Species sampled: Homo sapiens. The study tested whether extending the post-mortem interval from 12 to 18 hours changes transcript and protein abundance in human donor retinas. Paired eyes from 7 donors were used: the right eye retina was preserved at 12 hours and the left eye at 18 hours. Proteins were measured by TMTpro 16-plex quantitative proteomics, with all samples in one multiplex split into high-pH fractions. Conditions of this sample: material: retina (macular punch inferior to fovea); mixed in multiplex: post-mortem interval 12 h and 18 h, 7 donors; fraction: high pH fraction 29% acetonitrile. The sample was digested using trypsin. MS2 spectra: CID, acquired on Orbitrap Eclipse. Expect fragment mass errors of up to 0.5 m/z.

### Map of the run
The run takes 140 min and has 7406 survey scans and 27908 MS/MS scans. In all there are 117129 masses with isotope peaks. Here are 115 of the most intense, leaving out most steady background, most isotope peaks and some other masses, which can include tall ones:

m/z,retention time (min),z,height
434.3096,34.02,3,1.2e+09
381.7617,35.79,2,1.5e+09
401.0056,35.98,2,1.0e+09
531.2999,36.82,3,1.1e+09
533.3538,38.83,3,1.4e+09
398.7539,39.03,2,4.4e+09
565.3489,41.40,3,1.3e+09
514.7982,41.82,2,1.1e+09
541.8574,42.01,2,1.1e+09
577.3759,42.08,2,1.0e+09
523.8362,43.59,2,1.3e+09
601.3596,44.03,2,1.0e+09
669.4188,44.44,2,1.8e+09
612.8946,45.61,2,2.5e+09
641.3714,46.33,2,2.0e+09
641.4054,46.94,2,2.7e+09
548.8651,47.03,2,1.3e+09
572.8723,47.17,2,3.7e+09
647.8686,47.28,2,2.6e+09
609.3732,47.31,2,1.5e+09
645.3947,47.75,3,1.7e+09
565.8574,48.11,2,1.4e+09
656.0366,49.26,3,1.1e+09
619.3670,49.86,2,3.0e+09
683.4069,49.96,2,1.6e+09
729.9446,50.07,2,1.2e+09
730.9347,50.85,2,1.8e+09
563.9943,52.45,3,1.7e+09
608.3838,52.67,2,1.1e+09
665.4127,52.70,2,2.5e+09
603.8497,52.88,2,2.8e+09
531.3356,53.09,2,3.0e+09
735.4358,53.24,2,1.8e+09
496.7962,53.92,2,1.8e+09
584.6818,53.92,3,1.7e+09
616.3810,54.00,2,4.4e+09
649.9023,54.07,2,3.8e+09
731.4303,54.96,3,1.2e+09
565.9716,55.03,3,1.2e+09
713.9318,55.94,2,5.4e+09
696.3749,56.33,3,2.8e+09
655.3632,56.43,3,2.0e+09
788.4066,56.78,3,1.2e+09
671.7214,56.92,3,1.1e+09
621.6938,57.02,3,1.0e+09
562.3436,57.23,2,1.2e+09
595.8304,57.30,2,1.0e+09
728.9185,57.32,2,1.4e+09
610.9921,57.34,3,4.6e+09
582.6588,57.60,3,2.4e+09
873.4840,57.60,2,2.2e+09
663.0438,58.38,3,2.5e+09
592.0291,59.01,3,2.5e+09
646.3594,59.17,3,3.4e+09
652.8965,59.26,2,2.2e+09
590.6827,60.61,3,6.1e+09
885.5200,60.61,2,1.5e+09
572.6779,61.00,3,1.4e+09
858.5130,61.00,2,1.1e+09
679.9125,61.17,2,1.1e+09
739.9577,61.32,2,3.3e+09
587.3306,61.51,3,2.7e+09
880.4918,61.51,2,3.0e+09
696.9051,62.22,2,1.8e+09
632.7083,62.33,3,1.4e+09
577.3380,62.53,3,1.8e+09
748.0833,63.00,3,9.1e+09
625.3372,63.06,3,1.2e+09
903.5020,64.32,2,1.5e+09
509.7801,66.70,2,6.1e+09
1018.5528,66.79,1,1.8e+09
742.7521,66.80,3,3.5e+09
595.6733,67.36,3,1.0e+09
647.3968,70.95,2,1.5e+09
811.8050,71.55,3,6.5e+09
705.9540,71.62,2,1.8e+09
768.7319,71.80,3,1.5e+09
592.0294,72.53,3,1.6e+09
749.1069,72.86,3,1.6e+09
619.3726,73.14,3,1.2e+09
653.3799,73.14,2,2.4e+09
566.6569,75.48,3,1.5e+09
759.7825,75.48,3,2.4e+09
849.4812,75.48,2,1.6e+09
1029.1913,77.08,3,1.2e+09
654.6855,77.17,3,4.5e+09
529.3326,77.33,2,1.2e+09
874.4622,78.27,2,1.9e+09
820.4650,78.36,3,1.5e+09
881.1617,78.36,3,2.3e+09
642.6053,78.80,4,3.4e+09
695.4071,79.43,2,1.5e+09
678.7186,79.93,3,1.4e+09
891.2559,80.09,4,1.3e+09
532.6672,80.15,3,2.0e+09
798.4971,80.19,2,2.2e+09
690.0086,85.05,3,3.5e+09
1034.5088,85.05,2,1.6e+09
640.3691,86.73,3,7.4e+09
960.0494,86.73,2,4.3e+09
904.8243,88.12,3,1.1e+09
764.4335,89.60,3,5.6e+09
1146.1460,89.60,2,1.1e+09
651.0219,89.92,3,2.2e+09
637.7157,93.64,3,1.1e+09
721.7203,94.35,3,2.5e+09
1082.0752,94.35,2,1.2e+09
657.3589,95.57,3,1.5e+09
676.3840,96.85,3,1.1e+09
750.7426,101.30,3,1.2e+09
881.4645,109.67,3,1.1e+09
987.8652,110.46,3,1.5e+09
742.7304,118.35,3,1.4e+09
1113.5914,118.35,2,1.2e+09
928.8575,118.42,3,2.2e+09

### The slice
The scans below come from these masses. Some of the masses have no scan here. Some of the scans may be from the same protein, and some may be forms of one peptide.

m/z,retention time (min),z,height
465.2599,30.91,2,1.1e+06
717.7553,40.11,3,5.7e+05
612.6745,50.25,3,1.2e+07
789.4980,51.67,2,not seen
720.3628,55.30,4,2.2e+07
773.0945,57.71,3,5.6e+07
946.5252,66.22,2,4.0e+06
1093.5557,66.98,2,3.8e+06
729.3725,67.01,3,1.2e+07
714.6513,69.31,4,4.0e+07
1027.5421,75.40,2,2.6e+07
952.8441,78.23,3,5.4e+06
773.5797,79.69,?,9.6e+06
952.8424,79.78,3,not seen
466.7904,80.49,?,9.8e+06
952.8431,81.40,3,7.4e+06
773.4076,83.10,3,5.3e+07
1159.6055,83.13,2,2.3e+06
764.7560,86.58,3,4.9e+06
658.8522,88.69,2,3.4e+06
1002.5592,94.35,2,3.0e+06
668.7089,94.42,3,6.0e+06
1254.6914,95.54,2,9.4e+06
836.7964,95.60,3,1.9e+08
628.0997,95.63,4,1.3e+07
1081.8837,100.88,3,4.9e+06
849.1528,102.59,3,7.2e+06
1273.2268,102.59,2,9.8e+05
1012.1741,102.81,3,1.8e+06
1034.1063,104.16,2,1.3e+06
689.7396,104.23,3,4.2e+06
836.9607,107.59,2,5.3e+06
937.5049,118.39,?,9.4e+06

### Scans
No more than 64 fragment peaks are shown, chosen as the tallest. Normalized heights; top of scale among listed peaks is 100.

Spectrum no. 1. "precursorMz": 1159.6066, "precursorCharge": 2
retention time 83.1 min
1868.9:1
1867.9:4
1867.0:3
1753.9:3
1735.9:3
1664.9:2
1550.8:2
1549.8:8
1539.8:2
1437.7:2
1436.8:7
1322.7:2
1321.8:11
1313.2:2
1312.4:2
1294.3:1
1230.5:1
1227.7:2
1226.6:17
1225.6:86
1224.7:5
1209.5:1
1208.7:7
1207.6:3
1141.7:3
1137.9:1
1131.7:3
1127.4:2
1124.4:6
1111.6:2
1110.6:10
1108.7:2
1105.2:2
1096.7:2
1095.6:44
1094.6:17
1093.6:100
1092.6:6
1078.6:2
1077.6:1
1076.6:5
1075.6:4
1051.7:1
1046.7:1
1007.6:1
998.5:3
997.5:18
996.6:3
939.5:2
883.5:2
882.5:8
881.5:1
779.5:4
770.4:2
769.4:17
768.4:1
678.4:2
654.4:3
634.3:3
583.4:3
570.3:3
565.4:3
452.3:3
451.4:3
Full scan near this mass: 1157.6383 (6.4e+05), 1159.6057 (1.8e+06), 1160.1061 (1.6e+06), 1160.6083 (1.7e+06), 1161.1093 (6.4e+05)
Assigned peaks: 1093.6 y7 | 1225.6 b8 | 997.5 b6 | 1094.6 y7 isotope | 1226.6 b8 isotope | 769.4 b4 | 1321.8 y9 | 1110.6 b7 | 1549.8 y11 | 882.5 b5 | 1436.8 y10 | 1208.7 y8 | 1092.6 b7-H2O | 1076.6 y7-NH3 | 1075.6 y7-H2O | 1867.9 b14 | 779.5 y4 | 996.6 y6 | 451.4 y1 | 1867.0 y14 | 1753.9 b13 | 583.4 b2 | 654.4 b3 | 998.5 b6 isotope | 1207.6 b8-H2O | 452.3 b1 | 1322.7 b9 | 939.5 y5 | 1664.9 y12 | 1111.6 b7 isotope | 1550.8 y11 isotope | 770.4 b4 isotope | 883.5 b5 isotope | 1437.7 y10 isotope | 1539.8 b11 | 1868.9 b14 isotope | 1209.5 y8 isotope | 1077.6 y7-NH3 isotope
Putative peptide: (tmtpro)-FMADIDLDPGC(cam)TLNK(tmtpro) - 0.99
From: Threonine--tRNA ligase 1, cytoplasmic (TARS1, P26639)

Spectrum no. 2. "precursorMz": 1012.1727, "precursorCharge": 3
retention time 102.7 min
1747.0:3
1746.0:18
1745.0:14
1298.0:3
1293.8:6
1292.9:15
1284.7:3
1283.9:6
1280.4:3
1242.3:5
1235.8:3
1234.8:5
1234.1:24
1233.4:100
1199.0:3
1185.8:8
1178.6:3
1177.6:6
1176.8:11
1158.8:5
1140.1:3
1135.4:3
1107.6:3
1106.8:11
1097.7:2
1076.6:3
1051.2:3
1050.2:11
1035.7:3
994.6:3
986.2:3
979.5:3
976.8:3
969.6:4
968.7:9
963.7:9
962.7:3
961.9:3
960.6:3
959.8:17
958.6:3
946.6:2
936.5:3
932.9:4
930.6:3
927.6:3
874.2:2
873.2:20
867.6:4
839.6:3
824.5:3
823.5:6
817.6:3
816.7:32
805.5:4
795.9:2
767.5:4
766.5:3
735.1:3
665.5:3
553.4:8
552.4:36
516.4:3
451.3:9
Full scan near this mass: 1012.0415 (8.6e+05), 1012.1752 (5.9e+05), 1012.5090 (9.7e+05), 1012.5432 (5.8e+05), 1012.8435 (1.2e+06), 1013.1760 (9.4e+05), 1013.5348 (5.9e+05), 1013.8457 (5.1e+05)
Assigned peaks: 1233.4 b19-H2O++ | 552.4 y2 | 959.8 b14-H2O++ or b14-NH3++ | 1292.9 b20++ | 1106.8 b16++ | 1176.8 b18-H2O++ | 1050.2 b15++ | 451.3 y1 | 968.7 b14++ | 1185.8 b18++ | 553.4 y2 isotope | 823.5 y5 | 1242.3 b19++ | 805.5 y5-H2O | 867.6 b12++ | 932.9 b13++ | 936.5 y6 | 766.5 y4 | 665.5 y3 | 824.5 y5 isotope | 946.6 b5
Putative peptide: (tmtpro)-TDFYDQC(cam)N(deam)DVGLMAYLGTITK(tmtpro) - 0.60; alternatively (tmtpro)-TDFYDQ(deam)C(cam)NDVGLMAYLGTITK(tmtpro) - 0.20; alternatively other - 0.20
The site of the modification is ambiguous.
From: COP9 signalosome complex subunit 6 (COPS6, Q7L5N1), if the peptide is right

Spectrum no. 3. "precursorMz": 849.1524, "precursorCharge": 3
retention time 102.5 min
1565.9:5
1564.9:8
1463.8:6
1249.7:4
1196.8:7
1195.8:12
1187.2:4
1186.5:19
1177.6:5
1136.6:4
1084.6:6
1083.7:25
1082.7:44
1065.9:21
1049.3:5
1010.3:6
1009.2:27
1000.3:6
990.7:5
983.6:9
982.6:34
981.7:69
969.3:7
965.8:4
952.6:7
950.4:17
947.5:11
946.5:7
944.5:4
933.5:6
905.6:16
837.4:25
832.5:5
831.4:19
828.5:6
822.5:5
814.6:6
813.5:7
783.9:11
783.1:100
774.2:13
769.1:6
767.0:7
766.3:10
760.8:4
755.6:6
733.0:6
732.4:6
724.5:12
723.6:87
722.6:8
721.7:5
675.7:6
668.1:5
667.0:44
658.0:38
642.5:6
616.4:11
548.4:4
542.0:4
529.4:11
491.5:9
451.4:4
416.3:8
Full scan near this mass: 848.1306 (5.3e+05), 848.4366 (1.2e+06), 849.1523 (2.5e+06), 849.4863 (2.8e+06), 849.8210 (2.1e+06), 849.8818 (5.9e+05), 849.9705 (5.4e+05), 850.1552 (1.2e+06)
Assigned peaks: 783.1 b13++ | 723.6 b12-H2O++ | 981.7 y8 | 667.0 b11-H2O++ | 1082.7 y9 | 982.6 y8 isotope | 1009.2 b17++ | 1083.7 y9 isotope | 1065.9 b18++ | 1186.5 b20++ | 831.4 b14++ | 774.2 b13-H2O++ | 1195.8 y10 | 616.4 b10-H2O++ | 529.4 y4 | 491.5 y8++ | 416.3 y3 | 1564.9 b13 | 946.5 b7 | 952.6 b16++ | 1196.8 y10 isotope | 1000.3 b17-H2O++ | 642.5 y5 | 1463.8 b12 | 755.6 y6 | 822.5 b14-H2O++ | 1565.9 b13 isotope | 1249.7 b10 | 542.0 y9++
Putative peptide: (tmtpro)-LGSLGDVDSTTLTPELLLQIR - 0.99
From: Sec1 family domain-containing protein 2 (SCFD2, Q8WU76)

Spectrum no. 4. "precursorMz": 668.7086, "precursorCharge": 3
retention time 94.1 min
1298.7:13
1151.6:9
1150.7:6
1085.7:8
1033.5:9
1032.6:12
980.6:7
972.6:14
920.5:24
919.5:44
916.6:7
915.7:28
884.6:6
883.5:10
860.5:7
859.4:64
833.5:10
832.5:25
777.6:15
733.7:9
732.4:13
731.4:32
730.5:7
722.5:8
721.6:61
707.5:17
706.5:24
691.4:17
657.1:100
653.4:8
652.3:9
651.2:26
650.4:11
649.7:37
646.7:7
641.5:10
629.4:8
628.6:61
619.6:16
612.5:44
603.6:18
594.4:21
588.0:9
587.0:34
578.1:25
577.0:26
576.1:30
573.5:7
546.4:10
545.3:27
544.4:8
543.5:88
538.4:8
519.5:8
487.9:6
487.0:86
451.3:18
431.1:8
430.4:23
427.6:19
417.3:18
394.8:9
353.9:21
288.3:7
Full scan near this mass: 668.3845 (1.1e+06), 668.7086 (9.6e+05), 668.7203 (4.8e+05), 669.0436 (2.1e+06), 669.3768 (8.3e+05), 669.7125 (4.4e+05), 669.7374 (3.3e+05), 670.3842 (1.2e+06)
Assigned peaks: 657.1 y11++ | 543.5 b8++ | 487.0 b7++ | 859.4 b13++ | 721.6 b11-H2O++ | 628.6 b10-H2O++ | 919.5 y7 | 587.0 b9++ | 731.4 y5 | 915.7 b14++ | 545.3 y4 | 832.5 y6 | 920.5 y7 isotope | 451.3 y7-H2O++ | 417.3 y3 | 691.4 b4 | 972.6 b7 | 732.4 y5 isotope | 1032.6 y8 | 833.5 y6 isotope | 546.4 y4 isotope | 1033.5 y8 isotope | 1085.7 b8 | 730.5 b11++ | 573.5 y9++ | 288.3 y2
Putative peptide: (tmtpro)-SADLPAIISTWQELR - 0.99
From: Serine--tRNA ligase, mitochondrial (SARS2, Q9NP81)

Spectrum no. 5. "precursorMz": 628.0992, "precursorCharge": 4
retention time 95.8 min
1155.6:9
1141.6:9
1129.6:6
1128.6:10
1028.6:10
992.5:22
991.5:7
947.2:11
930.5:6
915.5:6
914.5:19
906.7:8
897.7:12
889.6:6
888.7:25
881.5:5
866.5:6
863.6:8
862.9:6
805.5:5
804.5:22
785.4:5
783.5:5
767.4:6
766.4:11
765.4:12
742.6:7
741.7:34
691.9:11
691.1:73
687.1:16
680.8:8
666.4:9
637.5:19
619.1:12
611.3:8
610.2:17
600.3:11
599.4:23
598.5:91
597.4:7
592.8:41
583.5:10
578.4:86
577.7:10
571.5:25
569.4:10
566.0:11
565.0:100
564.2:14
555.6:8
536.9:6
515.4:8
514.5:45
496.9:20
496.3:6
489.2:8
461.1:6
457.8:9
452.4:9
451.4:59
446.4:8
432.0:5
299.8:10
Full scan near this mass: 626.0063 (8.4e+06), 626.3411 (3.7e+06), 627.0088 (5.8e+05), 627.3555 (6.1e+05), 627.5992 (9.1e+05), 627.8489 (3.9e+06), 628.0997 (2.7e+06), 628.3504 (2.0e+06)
Assigned peaks: 565.0 b7++ | 598.5 y2 | 691.1 y10++ | 451.4 y1 | 514.5 b6++ | 741.7 y11++ | 599.4 y2 isotope | 804.5 b12-H2O++ | 914.5 b5 | 897.7 b14-H2O++ | 947.2 b15-H2O++ | 1128.6 b7 | 569.4 b2 | 299.8 y2++ | 452.4 y1 isotope | 906.7 b14++ | 915.5 b5 isotope | 1129.6 b7 isotope | 866.5 y5-NH3 | 785.4 b4
Putative peptide: (tmtpro)-TYTDELTPIESAVSVFK(tmtpro) at M+1 - 0.85; alternatively other - 0.15
From: NADH dehydrogenase [ubiquinone] iron-sulfur protein 3, mitochondrial (NDUFS3, O75489)

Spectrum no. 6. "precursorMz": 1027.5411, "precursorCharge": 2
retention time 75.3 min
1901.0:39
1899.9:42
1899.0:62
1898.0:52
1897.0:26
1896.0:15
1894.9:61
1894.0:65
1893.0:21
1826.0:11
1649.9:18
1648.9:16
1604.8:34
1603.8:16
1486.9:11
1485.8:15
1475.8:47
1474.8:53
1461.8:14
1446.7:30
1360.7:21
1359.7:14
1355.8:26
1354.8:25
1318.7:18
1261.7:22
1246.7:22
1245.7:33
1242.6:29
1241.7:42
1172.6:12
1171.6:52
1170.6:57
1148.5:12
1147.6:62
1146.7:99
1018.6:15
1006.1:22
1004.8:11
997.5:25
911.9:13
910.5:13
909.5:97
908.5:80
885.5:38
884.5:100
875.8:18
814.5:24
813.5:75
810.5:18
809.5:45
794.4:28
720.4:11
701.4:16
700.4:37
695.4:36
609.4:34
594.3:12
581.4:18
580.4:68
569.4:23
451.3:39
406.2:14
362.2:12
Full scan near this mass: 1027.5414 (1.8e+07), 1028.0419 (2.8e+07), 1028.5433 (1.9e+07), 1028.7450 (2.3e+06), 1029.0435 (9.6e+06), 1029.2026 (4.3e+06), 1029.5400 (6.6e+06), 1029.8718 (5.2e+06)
Assigned peaks: 884.5 b5 | 1146.7 b7 | 908.5 y5 | 813.5 b4 | 580.4 y2 | 1147.6 b7 isotope | 1170.6 y7 | 1474.8 b10 | 1171.6 y7 isotope | 1475.8 b10 isotope | 809.5 y4 | 1241.7 y8 | 451.3 y1 | 885.5 b5 isotope | 700.4 b3 | 695.4 y3 | 1245.7 b8 | 1242.6 y8 isotope | 1355.8 y9 isotope | 1354.8 y9 | 814.5 b4 isotope | 569.4 b2 | 1246.7 b8 isotope | 581.4 y2 isotope | 810.5 y4 isotope | 1649.9 y11 isotope | 701.4 b3 isotope | 1603.8 b11 | 1648.9 y11 | 1485.8 y10 | 1018.6 precursor-H2O++ | 1359.7 b9 | 406.2 b1 | 1486.9 y10 isotope
Putative peptide: (tmtpro)-TYMLAFDVNDEK(tmtpro) - 0.99
From: Alpha-1-acid glycoprotein 1 (ORM1, P02763)

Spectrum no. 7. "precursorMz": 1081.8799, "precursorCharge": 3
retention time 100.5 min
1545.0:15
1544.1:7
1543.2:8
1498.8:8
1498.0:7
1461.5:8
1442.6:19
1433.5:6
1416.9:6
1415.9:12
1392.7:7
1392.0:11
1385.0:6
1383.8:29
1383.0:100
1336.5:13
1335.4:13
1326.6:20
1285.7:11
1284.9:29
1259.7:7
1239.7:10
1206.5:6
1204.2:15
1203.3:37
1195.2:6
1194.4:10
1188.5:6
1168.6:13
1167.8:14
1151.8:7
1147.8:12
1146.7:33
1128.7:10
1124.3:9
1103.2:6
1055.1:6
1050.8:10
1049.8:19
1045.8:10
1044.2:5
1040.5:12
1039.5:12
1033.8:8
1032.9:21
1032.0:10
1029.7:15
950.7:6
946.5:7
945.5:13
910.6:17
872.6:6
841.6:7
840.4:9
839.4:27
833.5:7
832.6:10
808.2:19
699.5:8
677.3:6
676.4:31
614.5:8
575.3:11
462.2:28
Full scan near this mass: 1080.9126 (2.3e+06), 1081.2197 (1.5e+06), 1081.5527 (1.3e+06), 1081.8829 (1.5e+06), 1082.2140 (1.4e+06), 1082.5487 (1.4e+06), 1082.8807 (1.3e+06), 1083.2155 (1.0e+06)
Assigned peaks: 1383.0 b23-H2O++ | 1203.3 b20++ | 1146.7 b8 | 676.4 y6 | 1284.9 b21++ | 462.2 y4 | 839.4 y7 | 1049.8 y19++ | 808.2 b13++ | 1442.6 b24++ | 910.6 y8 | 1029.7 b17-H2O++ | 1167.8 b19++ | 1335.4 b22++ | 945.5 b6 | 1168.6 y10 | 1415.9 b11 | 1040.5 y19-H2O++ | 1039.5 y9 | 1147.8 b8 isotope | 1392.0 b23++ | 575.3 y5 | 832.6 b5 | 1239.7 y11 | 1128.7 b8-H2O | 840.4 y7 isotope | 614.5 b3 | 946.5 b6 isotope | 872.6 b14++ | 1206.5 y22++ | 1416.9 b11 isotope | 950.7 y17++ | 677.3 y6 isotope | 1103.2 b18++
Putative peptide: (tmtpro)-PVIFALSNPTAQAEC(cam)TAEEAYTLTEGR - 0.99
From: NAD-dependent malic enzyme, mitochondrial (ME2, P23368)

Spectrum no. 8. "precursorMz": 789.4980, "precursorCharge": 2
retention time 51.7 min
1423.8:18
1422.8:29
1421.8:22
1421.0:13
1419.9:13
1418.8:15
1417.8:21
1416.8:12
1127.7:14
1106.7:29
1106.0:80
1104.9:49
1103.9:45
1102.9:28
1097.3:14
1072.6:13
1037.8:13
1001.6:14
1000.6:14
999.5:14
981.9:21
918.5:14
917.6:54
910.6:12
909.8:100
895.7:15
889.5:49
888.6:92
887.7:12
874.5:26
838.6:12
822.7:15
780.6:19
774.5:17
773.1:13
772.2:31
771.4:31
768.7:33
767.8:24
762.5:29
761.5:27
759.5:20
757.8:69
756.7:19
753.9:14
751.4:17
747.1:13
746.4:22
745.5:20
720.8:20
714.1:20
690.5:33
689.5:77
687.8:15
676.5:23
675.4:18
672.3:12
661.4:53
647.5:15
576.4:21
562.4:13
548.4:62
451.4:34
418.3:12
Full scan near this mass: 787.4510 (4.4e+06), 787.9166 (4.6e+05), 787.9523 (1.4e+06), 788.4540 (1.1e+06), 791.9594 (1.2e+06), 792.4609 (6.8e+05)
Assigned peaks: 689.5 b3 | 548.4 y2 or a2 | 917.6 b5 | 661.4 y3 or a3 | 889.5 y5 | 451.4 y1 | 690.5 b3 isotope | 576.4 b2 | 759.5 y4-NH3 | 780.6 precursor-H2O++ | 1127.7 b7 | 918.5 b5 isotope
Putative peptide: (tmtpro)-RDIIDIPK(tmtpro) - 0.90
From: E3 ubiquitin-protein ligase RNF146 (RNF146, Q9NTX7)

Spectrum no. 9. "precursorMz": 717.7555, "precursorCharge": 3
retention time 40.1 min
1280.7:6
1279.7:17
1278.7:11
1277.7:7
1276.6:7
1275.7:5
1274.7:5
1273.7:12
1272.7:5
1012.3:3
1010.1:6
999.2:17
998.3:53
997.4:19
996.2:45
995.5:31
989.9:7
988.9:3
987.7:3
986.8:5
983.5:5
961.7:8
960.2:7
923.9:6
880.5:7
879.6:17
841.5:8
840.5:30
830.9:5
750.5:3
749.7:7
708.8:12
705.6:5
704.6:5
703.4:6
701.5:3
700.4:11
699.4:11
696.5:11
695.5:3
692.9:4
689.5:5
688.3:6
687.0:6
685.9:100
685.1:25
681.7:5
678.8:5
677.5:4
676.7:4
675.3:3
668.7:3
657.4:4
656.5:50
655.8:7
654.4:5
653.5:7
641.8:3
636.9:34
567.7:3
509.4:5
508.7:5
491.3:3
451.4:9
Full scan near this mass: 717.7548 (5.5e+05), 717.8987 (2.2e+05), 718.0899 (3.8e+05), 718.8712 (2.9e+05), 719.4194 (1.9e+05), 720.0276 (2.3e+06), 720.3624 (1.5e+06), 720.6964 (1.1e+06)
Assigned peaks: 656.5 y6++ | 636.9 b6++ | 840.5 b5 | 879.6 y5 | 451.4 y1 | 841.5 b5 isotope | 653.5 y3 | 1272.7 b6 | 491.3 b2
Putative peptide: (tmtpro)-SVYADK(tmtpro)PETTK(tmtpro) - 0.99
From: Alpha-1-acid glycoprotein 1 (ORM1, P02763)

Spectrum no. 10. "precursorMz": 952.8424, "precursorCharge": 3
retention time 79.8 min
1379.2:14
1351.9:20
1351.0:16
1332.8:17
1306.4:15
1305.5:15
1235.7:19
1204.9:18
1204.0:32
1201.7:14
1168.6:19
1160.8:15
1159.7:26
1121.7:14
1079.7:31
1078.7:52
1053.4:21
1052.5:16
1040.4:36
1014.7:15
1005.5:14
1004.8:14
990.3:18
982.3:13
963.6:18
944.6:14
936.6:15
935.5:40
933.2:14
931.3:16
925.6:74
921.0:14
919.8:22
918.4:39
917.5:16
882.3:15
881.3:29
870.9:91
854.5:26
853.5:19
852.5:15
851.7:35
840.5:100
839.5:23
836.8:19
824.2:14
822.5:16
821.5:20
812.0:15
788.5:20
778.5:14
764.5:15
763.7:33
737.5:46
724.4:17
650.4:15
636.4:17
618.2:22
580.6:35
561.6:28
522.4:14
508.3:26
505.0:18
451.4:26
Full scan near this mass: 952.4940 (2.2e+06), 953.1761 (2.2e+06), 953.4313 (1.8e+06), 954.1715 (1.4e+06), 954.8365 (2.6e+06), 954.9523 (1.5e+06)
Assigned peaks: 840.5 b12-H2O++ | 1040.4 b16++ | 580.6 y8++ | 763.7 b10++ | 1204.0 b19++ | 1159.7 y8 | 451.4 y1 | 963.6 y6 | 812.0 y12++ | 1160.8 y8 isotope | 650.4 y3 | 1121.7 b7 | 778.5 y4 | 1004.8 b15++ | 522.4 y2
Putative peptide: (tmtpro)-N(deam)NQFQALLQYGDPVNAQQAK(tmtpro) - 0.35; alternatively (tmtpro)-NN(deam)QFQALLQYGDPVNAQQAK(tmtpro) - 0.30; alternatively (tmtpro)-NNQ(deam)FQALLQYGDPVNAQQAK(tmtpro) - 0.05; alternatively (tmtpro)-NNQFQ(deam)ALLQYGDPVNAQQAK(tmtpro) - 0.05; alternatively other - 0.25
The site of the modification is ambiguous.
From: Polypyrimidine tract-binding protein 2 (PTBP2, Q9UKA9), if the peptide is right

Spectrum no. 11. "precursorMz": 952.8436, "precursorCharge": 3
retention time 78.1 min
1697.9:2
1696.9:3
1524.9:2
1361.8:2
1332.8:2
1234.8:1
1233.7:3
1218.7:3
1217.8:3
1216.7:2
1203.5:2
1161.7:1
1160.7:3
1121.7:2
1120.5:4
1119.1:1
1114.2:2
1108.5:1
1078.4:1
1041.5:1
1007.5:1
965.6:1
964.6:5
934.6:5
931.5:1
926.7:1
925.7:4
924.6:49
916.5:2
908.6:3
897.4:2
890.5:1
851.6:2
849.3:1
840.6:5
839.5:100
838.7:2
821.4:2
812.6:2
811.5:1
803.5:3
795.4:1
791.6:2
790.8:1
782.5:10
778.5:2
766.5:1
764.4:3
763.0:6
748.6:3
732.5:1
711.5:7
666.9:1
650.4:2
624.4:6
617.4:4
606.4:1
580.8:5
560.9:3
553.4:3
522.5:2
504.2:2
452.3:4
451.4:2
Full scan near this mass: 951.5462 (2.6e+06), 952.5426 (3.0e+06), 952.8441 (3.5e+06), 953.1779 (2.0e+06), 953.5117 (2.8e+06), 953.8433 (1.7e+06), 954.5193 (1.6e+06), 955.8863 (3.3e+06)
Assigned peaks: 782.5 b11-H2O++ | 763.0 b10++ | 964.6 y6 | 580.8 y8++ | 1120.5 b7 | 1233.7 b8 | 1160.7 y8 | 1696.9 b12 | 748.6 y11++ | 803.5 y12-H2O++ | 451.4 y1 | 778.5 y4 | 1216.7 b8-NH3 | 1332.8 y10 | 1524.9 b10 | 1121.7 b7 isotope | 1697.9 b12 isotope | 965.6 y6 isotope | 1234.8 b8 isotope | 1161.7 y8 isotope
Putative peptide: (tmtpro)-NNQFQALLQYGDPVN(deam)AQQAK(tmtpro) - 0.90
From: Polypyrimidine tract-binding protein 2 (PTBP2, Q9UKA9)

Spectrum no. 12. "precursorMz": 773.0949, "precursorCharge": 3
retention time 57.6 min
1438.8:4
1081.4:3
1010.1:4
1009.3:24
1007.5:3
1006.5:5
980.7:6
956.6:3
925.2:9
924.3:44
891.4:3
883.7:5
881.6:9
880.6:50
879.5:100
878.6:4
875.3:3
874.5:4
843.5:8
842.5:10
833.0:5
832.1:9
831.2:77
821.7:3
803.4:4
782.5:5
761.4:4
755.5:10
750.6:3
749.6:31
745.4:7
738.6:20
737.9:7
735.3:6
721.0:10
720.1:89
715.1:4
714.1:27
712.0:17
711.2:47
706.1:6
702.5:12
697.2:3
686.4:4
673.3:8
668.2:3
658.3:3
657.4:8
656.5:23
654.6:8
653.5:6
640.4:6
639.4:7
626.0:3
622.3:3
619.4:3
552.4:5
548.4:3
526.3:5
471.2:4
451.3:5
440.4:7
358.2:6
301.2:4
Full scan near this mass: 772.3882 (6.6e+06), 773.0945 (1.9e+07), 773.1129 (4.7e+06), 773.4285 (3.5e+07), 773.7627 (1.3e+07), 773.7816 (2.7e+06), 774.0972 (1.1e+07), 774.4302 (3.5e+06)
Against scan 9, the neutral mass is about 166.02 Da heavier. The peaks in common include scan 9's y1, y3, y5 and y6++. Shifted by that mass, divided by the ion's charge: scan 9's b5 to 1006.5 (b9 here), b6 to 1438.8 (b10 here), b6++ to 720.1 (b10++ here).
Assigned peaks: 879.5 y5 | 720.1 b10++ | 831.2 y9++ | 711.2 b10-H2O++ | 924.3 y11++ | 749.6 y8++ | 714.1 y7++ | 1009.3 y13++ | 656.5 y6++ | 440.4 y5++ | 639.4 b6-H2O | 653.5 y3 | 358.2 b3 | 980.7 y12++ | 552.4 y2 | 451.3 y1 | 1006.5 b9 | 782.5 y4 | 883.7 b13++ | 1438.8 b10 | 471.2 b4 | 301.2 b2 | 1007.5 b9 isotope | 891.4 b8
Putative peptide: NWGLSVYADK(tmtpro)PETTK(tmtpro) - 0.99
From: Alpha-1-acid glycoprotein 1 (ORM1, P02763)

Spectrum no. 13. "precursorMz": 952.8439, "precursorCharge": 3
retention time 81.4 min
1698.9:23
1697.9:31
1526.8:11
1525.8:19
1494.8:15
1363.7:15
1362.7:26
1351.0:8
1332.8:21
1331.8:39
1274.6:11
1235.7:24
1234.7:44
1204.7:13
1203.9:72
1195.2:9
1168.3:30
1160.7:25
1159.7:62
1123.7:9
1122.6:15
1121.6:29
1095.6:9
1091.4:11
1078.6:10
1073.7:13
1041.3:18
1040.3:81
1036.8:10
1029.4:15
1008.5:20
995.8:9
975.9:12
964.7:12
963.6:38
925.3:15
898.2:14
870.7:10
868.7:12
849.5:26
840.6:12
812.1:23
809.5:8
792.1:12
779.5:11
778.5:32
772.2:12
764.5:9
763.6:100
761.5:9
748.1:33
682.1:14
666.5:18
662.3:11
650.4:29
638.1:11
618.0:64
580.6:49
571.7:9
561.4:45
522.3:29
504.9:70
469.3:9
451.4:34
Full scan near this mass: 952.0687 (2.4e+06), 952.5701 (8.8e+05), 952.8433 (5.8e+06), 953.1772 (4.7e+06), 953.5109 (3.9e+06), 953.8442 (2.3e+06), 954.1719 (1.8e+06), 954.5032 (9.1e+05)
The same precursor as scan 11, but 3 min later. A modification may sit on another residue here, which would move the fragments between the two sites. Shared peaks include scan 11's y1, y4 and y8++.
Assigned peaks: 763.6 b10++ | 1040.3 b16++ | 1203.9 b19++ | 504.9 b6++ | 618.0 b8++ | 1159.7 y8 | 580.6 y8++ | 561.4 b7++ | 1234.7 b8 | 1331.8 y10 | 963.6 y6 | 451.4 y1 | 748.1 y11++ | 778.5 y4 | 1697.9 b12 | 1168.3 b18++ | 1121.6 b7 | 522.3 y2 | 650.4 y3 | 849.5 y5 | 1362.7 b9 | 1160.7 y8 isotope | 1235.7 b8 isotope | 812.1 y12++ | 1698.9 b12 isotope | 1332.8 y10 isotope | 1008.5 b6 | 1525.8 b10 | 666.5 y10++ | 925.3 y14++ | 1363.7 b9 isotope | 1494.8 y11 | 1122.6 b7 isotope | 898.2 b13++ | 964.7 y6 isotope | 840.6 b12-H2O++ | 868.7 y13++ | 792.1 b11++ | 662.3 b3 | 638.1 y9++ | 1526.8 b10 isotope | 1274.6 y9 | 779.5 y4 isotope | 761.5 y4-NH3 | 809.5 b4
Putative peptide: (tmtpro)-NN(deam)QFQALLQYGDPVNAQQAK(tmtpro) - 0.55; alternatively (tmtpro)-N(deam)NQFQALLQYGDPVNAQQAK(tmtpro) - 0.25; alternatively (tmtpro)-NNQ(deam)FQALLQYGDPVNAQQAK(tmtpro) - 0.15
The site of the modification is ambiguous.
From: Polypyrimidine tract-binding protein 2 (PTBP2, Q9UKA9)

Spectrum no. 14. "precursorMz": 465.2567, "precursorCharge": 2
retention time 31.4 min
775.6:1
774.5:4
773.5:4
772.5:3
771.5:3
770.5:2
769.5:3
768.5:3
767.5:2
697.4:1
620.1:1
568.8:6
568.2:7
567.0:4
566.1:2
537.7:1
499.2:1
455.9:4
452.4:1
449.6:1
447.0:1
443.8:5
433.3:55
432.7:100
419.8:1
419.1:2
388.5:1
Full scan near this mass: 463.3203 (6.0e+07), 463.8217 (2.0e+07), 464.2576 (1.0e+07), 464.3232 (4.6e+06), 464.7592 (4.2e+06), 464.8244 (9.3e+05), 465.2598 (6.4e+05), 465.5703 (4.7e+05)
Assigned peaks: -
Putative peptide: none found

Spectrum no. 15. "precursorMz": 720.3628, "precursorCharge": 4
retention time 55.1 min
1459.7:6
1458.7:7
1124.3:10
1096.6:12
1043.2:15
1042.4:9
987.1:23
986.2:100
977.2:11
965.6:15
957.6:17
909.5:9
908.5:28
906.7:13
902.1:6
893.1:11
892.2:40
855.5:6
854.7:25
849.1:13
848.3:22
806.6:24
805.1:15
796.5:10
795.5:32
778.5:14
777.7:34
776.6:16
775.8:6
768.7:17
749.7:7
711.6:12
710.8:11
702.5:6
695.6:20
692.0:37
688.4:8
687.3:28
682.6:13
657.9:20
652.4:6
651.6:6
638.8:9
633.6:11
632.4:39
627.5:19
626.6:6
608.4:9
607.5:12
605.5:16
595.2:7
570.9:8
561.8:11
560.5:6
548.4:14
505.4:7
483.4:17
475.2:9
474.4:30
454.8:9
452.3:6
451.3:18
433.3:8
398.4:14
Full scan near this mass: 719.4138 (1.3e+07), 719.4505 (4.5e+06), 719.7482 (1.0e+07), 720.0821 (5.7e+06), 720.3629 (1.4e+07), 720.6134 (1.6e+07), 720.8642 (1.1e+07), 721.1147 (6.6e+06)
Assigned peaks: 986.2 y14++ | 892.2 y12++ | 632.4 b3 | 795.5 b4 | 687.3 y5 | 908.5 b5 | 695.6 y15+++ | 657.9 y14+++ | 957.6 y13++ | 768.7 y10++ | 965.6 b6 | 398.4 b4++ | 682.6 y8++ | 1096.6 b7 or b14++ | 633.6 b3 isotope | 710.8 y9++ | 1124.3 y16++ | 796.5 b4 isotope | 638.8 y13+++ | 909.5 b5 isotope | 1042.4 y15++ | 688.4 y5 isotope | 433.3 b1 | 1458.7 b10 | 595.2 y12+++ | 560.5 y6++ | 902.1 b18+++ | 1459.7 b10 isotope
Putative peptide: (tmtpro)-QAQYLGMSC(cam)DGPFK(tmtpro)PDHYR - 0.99
From: Adenosylhomocysteinase (AHCY, P23526)

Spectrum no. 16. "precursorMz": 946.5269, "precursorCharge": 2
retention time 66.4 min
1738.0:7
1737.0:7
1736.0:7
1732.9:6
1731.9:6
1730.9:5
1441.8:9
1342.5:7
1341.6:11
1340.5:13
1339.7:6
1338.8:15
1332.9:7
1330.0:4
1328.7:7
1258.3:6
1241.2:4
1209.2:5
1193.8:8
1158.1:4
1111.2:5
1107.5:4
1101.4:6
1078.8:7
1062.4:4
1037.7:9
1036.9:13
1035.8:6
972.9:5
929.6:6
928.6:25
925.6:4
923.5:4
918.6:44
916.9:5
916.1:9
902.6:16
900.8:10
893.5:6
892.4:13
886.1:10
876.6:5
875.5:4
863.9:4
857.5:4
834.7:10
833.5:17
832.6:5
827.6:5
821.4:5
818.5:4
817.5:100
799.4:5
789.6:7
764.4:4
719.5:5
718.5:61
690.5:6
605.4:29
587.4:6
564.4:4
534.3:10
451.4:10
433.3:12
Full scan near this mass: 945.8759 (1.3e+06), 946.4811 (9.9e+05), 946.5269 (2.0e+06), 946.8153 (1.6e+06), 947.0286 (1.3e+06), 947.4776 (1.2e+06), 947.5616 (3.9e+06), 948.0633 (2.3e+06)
Assigned peaks: 433.3 y1-H2O | 451.4 y1 or a2 | 1441.8 b10 | 1328.7 b9 | 1035.8 y6 | 821.4 y4 | 857.5 b5 | 564.4 y2
Putative peptide: (tmtpro)-SSAC(cam)FTLQELK(tmtpro) - 0.90
From: Ran GTPase-activating protein 1 (RANGAP1, P46060)

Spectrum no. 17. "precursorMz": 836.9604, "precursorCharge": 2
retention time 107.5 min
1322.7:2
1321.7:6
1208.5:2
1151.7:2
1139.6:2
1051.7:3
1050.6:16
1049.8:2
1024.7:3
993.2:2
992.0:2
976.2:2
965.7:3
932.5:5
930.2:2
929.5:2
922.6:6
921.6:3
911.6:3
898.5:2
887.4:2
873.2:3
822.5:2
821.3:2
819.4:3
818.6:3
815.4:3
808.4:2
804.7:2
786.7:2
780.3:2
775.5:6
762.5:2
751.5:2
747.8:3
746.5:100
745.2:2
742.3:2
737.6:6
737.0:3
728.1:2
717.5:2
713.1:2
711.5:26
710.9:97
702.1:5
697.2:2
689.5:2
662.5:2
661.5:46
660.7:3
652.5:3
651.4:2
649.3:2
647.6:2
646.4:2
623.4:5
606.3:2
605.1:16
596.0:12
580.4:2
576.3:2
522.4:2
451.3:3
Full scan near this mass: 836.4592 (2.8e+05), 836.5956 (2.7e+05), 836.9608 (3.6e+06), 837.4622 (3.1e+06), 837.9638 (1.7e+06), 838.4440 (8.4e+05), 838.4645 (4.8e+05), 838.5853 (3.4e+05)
Assigned peaks: 1050.6 b6 | 775.5 b4 | 1321.7 b9 | 922.6 b5 | 623.4 y6 | 1051.7 b6 isotope | 1151.7 b7 | 1322.7 b9 isotope
Putative peptide: (tmtpro)-LDEIFQTGLVAY - 0.90
From: Heterogeneous nuclear ribonucleoprotein R (HNRNPR, O43390)

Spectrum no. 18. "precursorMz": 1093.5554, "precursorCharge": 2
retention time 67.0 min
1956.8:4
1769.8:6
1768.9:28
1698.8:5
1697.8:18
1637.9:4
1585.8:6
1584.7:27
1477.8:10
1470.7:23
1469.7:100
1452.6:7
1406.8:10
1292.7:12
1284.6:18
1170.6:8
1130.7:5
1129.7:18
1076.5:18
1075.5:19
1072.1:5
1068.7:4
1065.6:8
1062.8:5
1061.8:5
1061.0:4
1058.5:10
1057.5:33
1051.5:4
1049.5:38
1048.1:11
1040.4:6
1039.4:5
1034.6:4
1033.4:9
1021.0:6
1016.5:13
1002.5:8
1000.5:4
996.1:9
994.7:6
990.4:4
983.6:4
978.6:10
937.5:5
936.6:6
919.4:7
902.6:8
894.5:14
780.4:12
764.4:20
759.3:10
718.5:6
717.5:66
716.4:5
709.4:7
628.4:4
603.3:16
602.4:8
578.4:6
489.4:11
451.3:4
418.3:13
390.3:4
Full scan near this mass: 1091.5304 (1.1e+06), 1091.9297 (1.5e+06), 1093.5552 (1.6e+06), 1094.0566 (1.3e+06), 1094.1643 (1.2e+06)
Assigned peaks: 1469.7 y12 | 717.5 b4 | 1057.5 y8 | 1768.9 y15 | 1584.7 y13 | 1470.7 y12 isotope | 1284.6 y10 | 1697.8 y14 | 1129.7 b8 | 894.5 y7 | 418.3 b1 | 1016.5 b7 | 1292.7 b9 | 780.4 y6 | 489.4 b2 | 1477.8 b11 | 1058.5 y8 isotope | 1406.8 b10 | 602.4 b3 | 1170.6 y9 | 902.6 b6 | 1452.6 y12-NH3 | 709.4 y5 | 1040.4 y8-NH3 | 1769.8 y15 isotope | 1585.8 y13 isotope | 718.5 b4 isotope | 1039.4 y8-H2O | 1130.7 b8 isotope | 1698.8 y14 isotope | 1637.9 b12 | 390.3 a1
Putative peptide: (tmtpro)-LALDGQNIYNAC(cam)C(cam)TLR - 0.99
From: Polypyrimidine tract-binding protein 2 (PTBP2, Q9UKA9)

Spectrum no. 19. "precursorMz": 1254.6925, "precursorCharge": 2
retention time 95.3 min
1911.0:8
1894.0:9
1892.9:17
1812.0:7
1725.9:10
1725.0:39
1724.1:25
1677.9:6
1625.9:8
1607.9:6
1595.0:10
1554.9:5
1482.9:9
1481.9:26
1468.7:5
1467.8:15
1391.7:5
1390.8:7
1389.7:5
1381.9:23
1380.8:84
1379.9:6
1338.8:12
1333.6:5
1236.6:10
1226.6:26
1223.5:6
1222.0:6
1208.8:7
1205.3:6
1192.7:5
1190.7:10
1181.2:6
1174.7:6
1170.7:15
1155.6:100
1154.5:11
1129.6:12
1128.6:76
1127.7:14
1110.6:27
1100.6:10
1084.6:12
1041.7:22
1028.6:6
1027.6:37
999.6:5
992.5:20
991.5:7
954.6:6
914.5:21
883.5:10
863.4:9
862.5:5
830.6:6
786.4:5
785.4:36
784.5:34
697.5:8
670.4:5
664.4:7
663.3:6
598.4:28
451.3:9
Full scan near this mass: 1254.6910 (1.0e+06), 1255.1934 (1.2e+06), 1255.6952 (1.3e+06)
Assigned peaks: 1380.8 y10 | 1128.6 b7 | 1725.0 b13 | 1027.6 b6 | 785.4 b4 | 784.5 y4 | 598.4 y2 | 1110.6 b7-H2O | 1481.9 y11 | 1724.1 y13 | 1381.9 y10 isotope | 1041.7 y7 | 914.5 b5 | 1892.9 b15-H2O | 1467.8 b10 | 1170.7 y8 | 1338.8 b9 | 1129.6 b7 isotope | 1595.0 y12 | 883.5 y5 | 1100.6 a7 | 1725.9 b13 isotope | 1482.9 y11 isotope | 451.3 y1 | 1894.0 b15-H2O isotope | 697.5 y3 | 1911.0 b15 | 1625.9 b12 | 1812.0 b14 | 954.6 y6 | 1028.6 b6 isotope | 1607.9 b12-H2O | 786.4 b4 isotope | 1468.7 b10 isotope | 670.4 b3 | 862.5 y13++ | 1554.9 b11 | 999.6 a6
Putative peptide: (tmtpro)-TYTDELTPIESAVSVFK(tmtpro) - 0.99
From: NADH dehydrogenase [ubiquinone] iron-sulfur protein 3, mitochondrial (NDUFS3, O75489)

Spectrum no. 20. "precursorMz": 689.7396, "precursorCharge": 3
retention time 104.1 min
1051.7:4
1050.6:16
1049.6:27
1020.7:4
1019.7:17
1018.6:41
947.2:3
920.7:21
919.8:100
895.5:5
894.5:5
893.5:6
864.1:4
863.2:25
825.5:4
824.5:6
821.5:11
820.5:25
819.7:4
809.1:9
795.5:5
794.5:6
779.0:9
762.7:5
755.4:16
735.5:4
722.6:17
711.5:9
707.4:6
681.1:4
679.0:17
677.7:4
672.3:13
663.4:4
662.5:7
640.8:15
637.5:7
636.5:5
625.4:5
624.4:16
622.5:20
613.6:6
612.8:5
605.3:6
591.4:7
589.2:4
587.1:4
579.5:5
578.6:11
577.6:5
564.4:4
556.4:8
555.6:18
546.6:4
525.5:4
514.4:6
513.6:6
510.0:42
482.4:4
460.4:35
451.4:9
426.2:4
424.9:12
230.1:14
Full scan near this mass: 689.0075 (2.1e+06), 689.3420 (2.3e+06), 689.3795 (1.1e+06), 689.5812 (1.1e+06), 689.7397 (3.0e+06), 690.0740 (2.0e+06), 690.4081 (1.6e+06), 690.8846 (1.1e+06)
Assigned peaks: 919.8 b16++ | 510.0 b7++ | 1018.6 b7 | 460.4 b6++ | 1049.6 y11 | 820.5 a5 | 863.2 b15++ | 622.5 b10++ or b3 | 1019.7 b7 isotope | 679.0 b11++ | 722.6 b12++ | 1050.6 y11 isotope | 624.4 y6 | 230.1 y2 | 424.9 b5++ | 711.5 y7 | 824.5 y8 | 707.4 a4 | 625.4 y6 isotope | 825.5 y8 isotope | 735.5 b4
Putative peptide: (tmtpro)-ETSLLAVPGALSPLAIPN - 0.99
From: Polypyrimidine tract-binding protein 2 (PTBP2, Q9UKA9)

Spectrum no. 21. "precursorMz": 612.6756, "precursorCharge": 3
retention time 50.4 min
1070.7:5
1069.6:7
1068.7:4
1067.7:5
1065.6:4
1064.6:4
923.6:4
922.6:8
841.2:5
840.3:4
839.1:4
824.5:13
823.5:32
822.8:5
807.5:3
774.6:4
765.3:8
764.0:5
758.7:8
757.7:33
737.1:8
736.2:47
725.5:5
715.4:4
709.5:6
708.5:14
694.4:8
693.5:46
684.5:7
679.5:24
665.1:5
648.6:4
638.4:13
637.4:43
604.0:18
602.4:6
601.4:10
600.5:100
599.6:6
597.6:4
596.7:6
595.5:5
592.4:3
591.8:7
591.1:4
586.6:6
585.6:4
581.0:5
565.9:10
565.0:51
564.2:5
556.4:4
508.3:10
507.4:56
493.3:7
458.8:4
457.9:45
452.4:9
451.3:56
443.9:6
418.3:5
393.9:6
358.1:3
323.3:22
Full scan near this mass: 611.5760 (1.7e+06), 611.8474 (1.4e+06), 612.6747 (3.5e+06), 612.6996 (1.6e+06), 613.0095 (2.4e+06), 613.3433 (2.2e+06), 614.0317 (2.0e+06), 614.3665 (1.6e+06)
Assigned peaks: 600.5 b9++ | 451.3 y1 | 507.4 b7++ | 565.0 b8++ | 693.5 b10++ | 457.9 b6++ | 637.4 y2 | 823.5 y4 | 708.5 y3 | 638.4 y2 isotope | 824.5 y4 isotope | 452.4 y1 isotope | 922.6 y5 | 393.9 b5++ | 709.5 y3 isotope | 923.6 y5 isotope | 715.4 b4
Putative peptide: (tmtpro)-AHAMAQVDAWK(tmtpro) - 0.99
From: Acyl-coenzyme A thioesterase 1 (ACOT1, Q86TX2) (or a close relative)

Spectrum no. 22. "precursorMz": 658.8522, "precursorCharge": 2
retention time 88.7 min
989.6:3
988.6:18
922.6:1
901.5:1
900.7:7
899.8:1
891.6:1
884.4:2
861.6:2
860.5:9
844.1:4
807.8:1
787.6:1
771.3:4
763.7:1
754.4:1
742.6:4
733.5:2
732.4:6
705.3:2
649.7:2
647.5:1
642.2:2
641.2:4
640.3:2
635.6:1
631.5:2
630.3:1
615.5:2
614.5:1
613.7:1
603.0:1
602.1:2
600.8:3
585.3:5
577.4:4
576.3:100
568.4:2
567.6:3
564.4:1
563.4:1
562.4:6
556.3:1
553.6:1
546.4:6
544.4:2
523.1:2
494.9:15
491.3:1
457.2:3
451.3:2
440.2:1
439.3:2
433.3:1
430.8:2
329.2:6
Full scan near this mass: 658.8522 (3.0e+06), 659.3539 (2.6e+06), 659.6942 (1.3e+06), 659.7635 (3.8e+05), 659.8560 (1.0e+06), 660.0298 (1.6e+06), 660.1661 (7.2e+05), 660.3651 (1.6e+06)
Assigned peaks: 988.6 b5 | 860.5 b4 | 329.2 y2 | 732.4 b3 | 546.4 b2 | 585.3 y4 | 771.3 y5 | 989.6 b5 isotope | 457.2 y3 | 861.6 b4 isotope | 733.5 b3 isotope
Putative peptide: (tmtpro)-QIWQQYF - 0.99
From: ATP synthase mitochondrial F1 complex assembly factor 1 (ATPAF1, Q5TC12)

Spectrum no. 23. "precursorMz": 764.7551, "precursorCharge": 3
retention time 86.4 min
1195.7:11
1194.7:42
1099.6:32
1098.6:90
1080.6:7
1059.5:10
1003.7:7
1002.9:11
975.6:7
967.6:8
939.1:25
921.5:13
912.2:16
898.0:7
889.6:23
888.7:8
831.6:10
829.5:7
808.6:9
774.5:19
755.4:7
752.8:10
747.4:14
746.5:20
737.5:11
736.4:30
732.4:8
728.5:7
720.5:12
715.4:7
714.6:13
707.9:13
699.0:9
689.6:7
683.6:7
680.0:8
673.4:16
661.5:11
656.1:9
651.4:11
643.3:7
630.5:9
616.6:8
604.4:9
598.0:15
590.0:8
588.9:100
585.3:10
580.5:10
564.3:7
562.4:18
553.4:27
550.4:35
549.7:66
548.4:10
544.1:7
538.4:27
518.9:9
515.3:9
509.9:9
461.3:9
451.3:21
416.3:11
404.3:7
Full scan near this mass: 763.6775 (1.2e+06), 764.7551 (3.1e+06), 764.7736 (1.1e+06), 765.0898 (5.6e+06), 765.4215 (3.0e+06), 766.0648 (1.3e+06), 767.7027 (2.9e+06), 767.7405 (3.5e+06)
Assigned peaks: 1098.6 y11 | 549.7 y11++ | 1194.7 b9 | 1099.6 y11 isotope | 939.1 b16++ | 889.6 b15++ | 746.5 a5 | 774.5 b5 | 921.5 b6 | 1195.7 b9 isotope | 416.3 y4 | 661.5 b4 | 585.3 y12++ | 515.3 y5 | 732.4 b12++ | 967.6 b17++ | 404.3 b1 | 1080.6 y11-H2O | 643.3 b4-H2O | 829.5 y8
Putative peptide: (tmtpro)-VVGTIFDSAPGDSNLVGALR - 0.90
From: Transmembrane protein 53 (TMEM53, Q6P2H8)

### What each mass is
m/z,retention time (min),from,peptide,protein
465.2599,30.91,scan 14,unknown,-
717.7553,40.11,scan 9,(tmtpro)-SVYADK(tmtpro)PETTK(tmtpro),ORM1
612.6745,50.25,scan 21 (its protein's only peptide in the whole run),(tmtpro)-AHAMAQVDAWK(tmtpro),ACOT1 (or a close relative) (rests on one peptide)
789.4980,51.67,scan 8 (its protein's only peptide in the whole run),(tmtpro)-RDIIDIPK(tmtpro),RNF146 (rests on one peptide)
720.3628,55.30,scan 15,(tmtpro)-QAQYLGMSC(cam)DGPFK(tmtpro)PDHYR,AHCY
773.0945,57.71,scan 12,NWGLSVYADK(tmtpro)PETTK(tmtpro),ORM1
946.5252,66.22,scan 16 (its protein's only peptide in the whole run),(tmtpro)-SSAC(cam)FTLQELK(tmtpro),RANGAP1 (rests on one peptide)
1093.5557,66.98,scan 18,(tmtpro)-LALDGQNIYNAC(cam)C(cam)TLR,PTBP2
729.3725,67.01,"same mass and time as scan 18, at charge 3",(tmtpro)-LALDGQNIYNAC(cam)C(cam)TLR,PTBP2
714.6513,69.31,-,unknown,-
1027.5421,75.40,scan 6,(tmtpro)-TYMLAFDVNDEK(tmtpro),ORM1
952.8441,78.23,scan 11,(tmtpro)-NNQFQALLQYGDPVN(deam)AQQAK(tmtpro),PTBP2
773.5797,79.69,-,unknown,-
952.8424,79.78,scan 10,(tmtpro)-N(deam)NQFQALLQYGDPVNAQQAK(tmtpro) (only a guess),"PTBP2, if the peptide is right"
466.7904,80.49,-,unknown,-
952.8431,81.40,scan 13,(tmtpro)-NN(deam)QFQALLQYGDPVNAQQAK(tmtpro) (site uncertain),PTBP2
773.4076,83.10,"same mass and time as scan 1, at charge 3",(tmtpro)-FMADIDLDPGC(cam)TLNK(tmtpro),TARS1
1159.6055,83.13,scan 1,(tmtpro)-FMADIDLDPGC(cam)TLNK(tmtpro),TARS1
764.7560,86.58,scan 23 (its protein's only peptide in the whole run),(tmtpro)-VVGTIFDSAPGDSNLVGALR,TMEM53 (rests on one peptide)
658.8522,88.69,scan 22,(tmtpro)-QIWQQYF,ATPAF1
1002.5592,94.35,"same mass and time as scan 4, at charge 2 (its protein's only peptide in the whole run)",(tmtpro)-SADLPAIISTWQELR,SARS2 (rests on one peptide)
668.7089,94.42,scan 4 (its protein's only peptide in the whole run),(tmtpro)-SADLPAIISTWQELR,SARS2 (rests on one peptide)
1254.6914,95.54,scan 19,(tmtpro)-TYTDELTPIESAVSVFK(tmtpro),NDUFS3
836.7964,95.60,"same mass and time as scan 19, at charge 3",(tmtpro)-TYTDELTPIESAVSVFK(tmtpro),NDUFS3
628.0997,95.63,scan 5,(tmtpro)-TYTDELTPIESAVSVFK(tmtpro) at M+1,NDUFS3
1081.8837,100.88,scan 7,(tmtpro)-PVIFALSNPTAQAEC(cam)TAEEAYTLTEGR,ME2
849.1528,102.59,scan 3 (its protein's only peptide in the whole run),(tmtpro)-LGSLGDVDSTTLTPELLLQIR,SCFD2 (rests on one peptide)
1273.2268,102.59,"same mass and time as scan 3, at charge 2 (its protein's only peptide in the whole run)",(tmtpro)-LGSLGDVDSTTLTPELLLQIR,SCFD2 (rests on one peptide)
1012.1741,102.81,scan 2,(tmtpro)-TDFYDQC(cam)N(deam)DVGLMAYLGTITK(tmtpro) (uncertain),"COPS6, if the peptide is right"
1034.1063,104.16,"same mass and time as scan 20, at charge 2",(tmtpro)-ETSLLAVPGALSPLAIPN,PTBP2
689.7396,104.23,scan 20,(tmtpro)-ETSLLAVPGALSPLAIPN,PTBP2
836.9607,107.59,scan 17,(tmtpro)-LDEIFQTGLVAY,HNRNPR
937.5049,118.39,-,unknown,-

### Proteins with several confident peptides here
- Scans 6, 9 and 12: 3 peptides of Alpha-1-acid glycoprotein 1 (ORM1, P02763). These scans cover residues 127-153 of its 201 residues.
- Scans 11, 13, 18 and 20: 3 peptides of Polypyrimidine tract-binding protein 2 (PTBP2, Q9UKA9). These scans cover residues 216-251 and 297-314 of its 531 residues. Scan 10 may belong here too.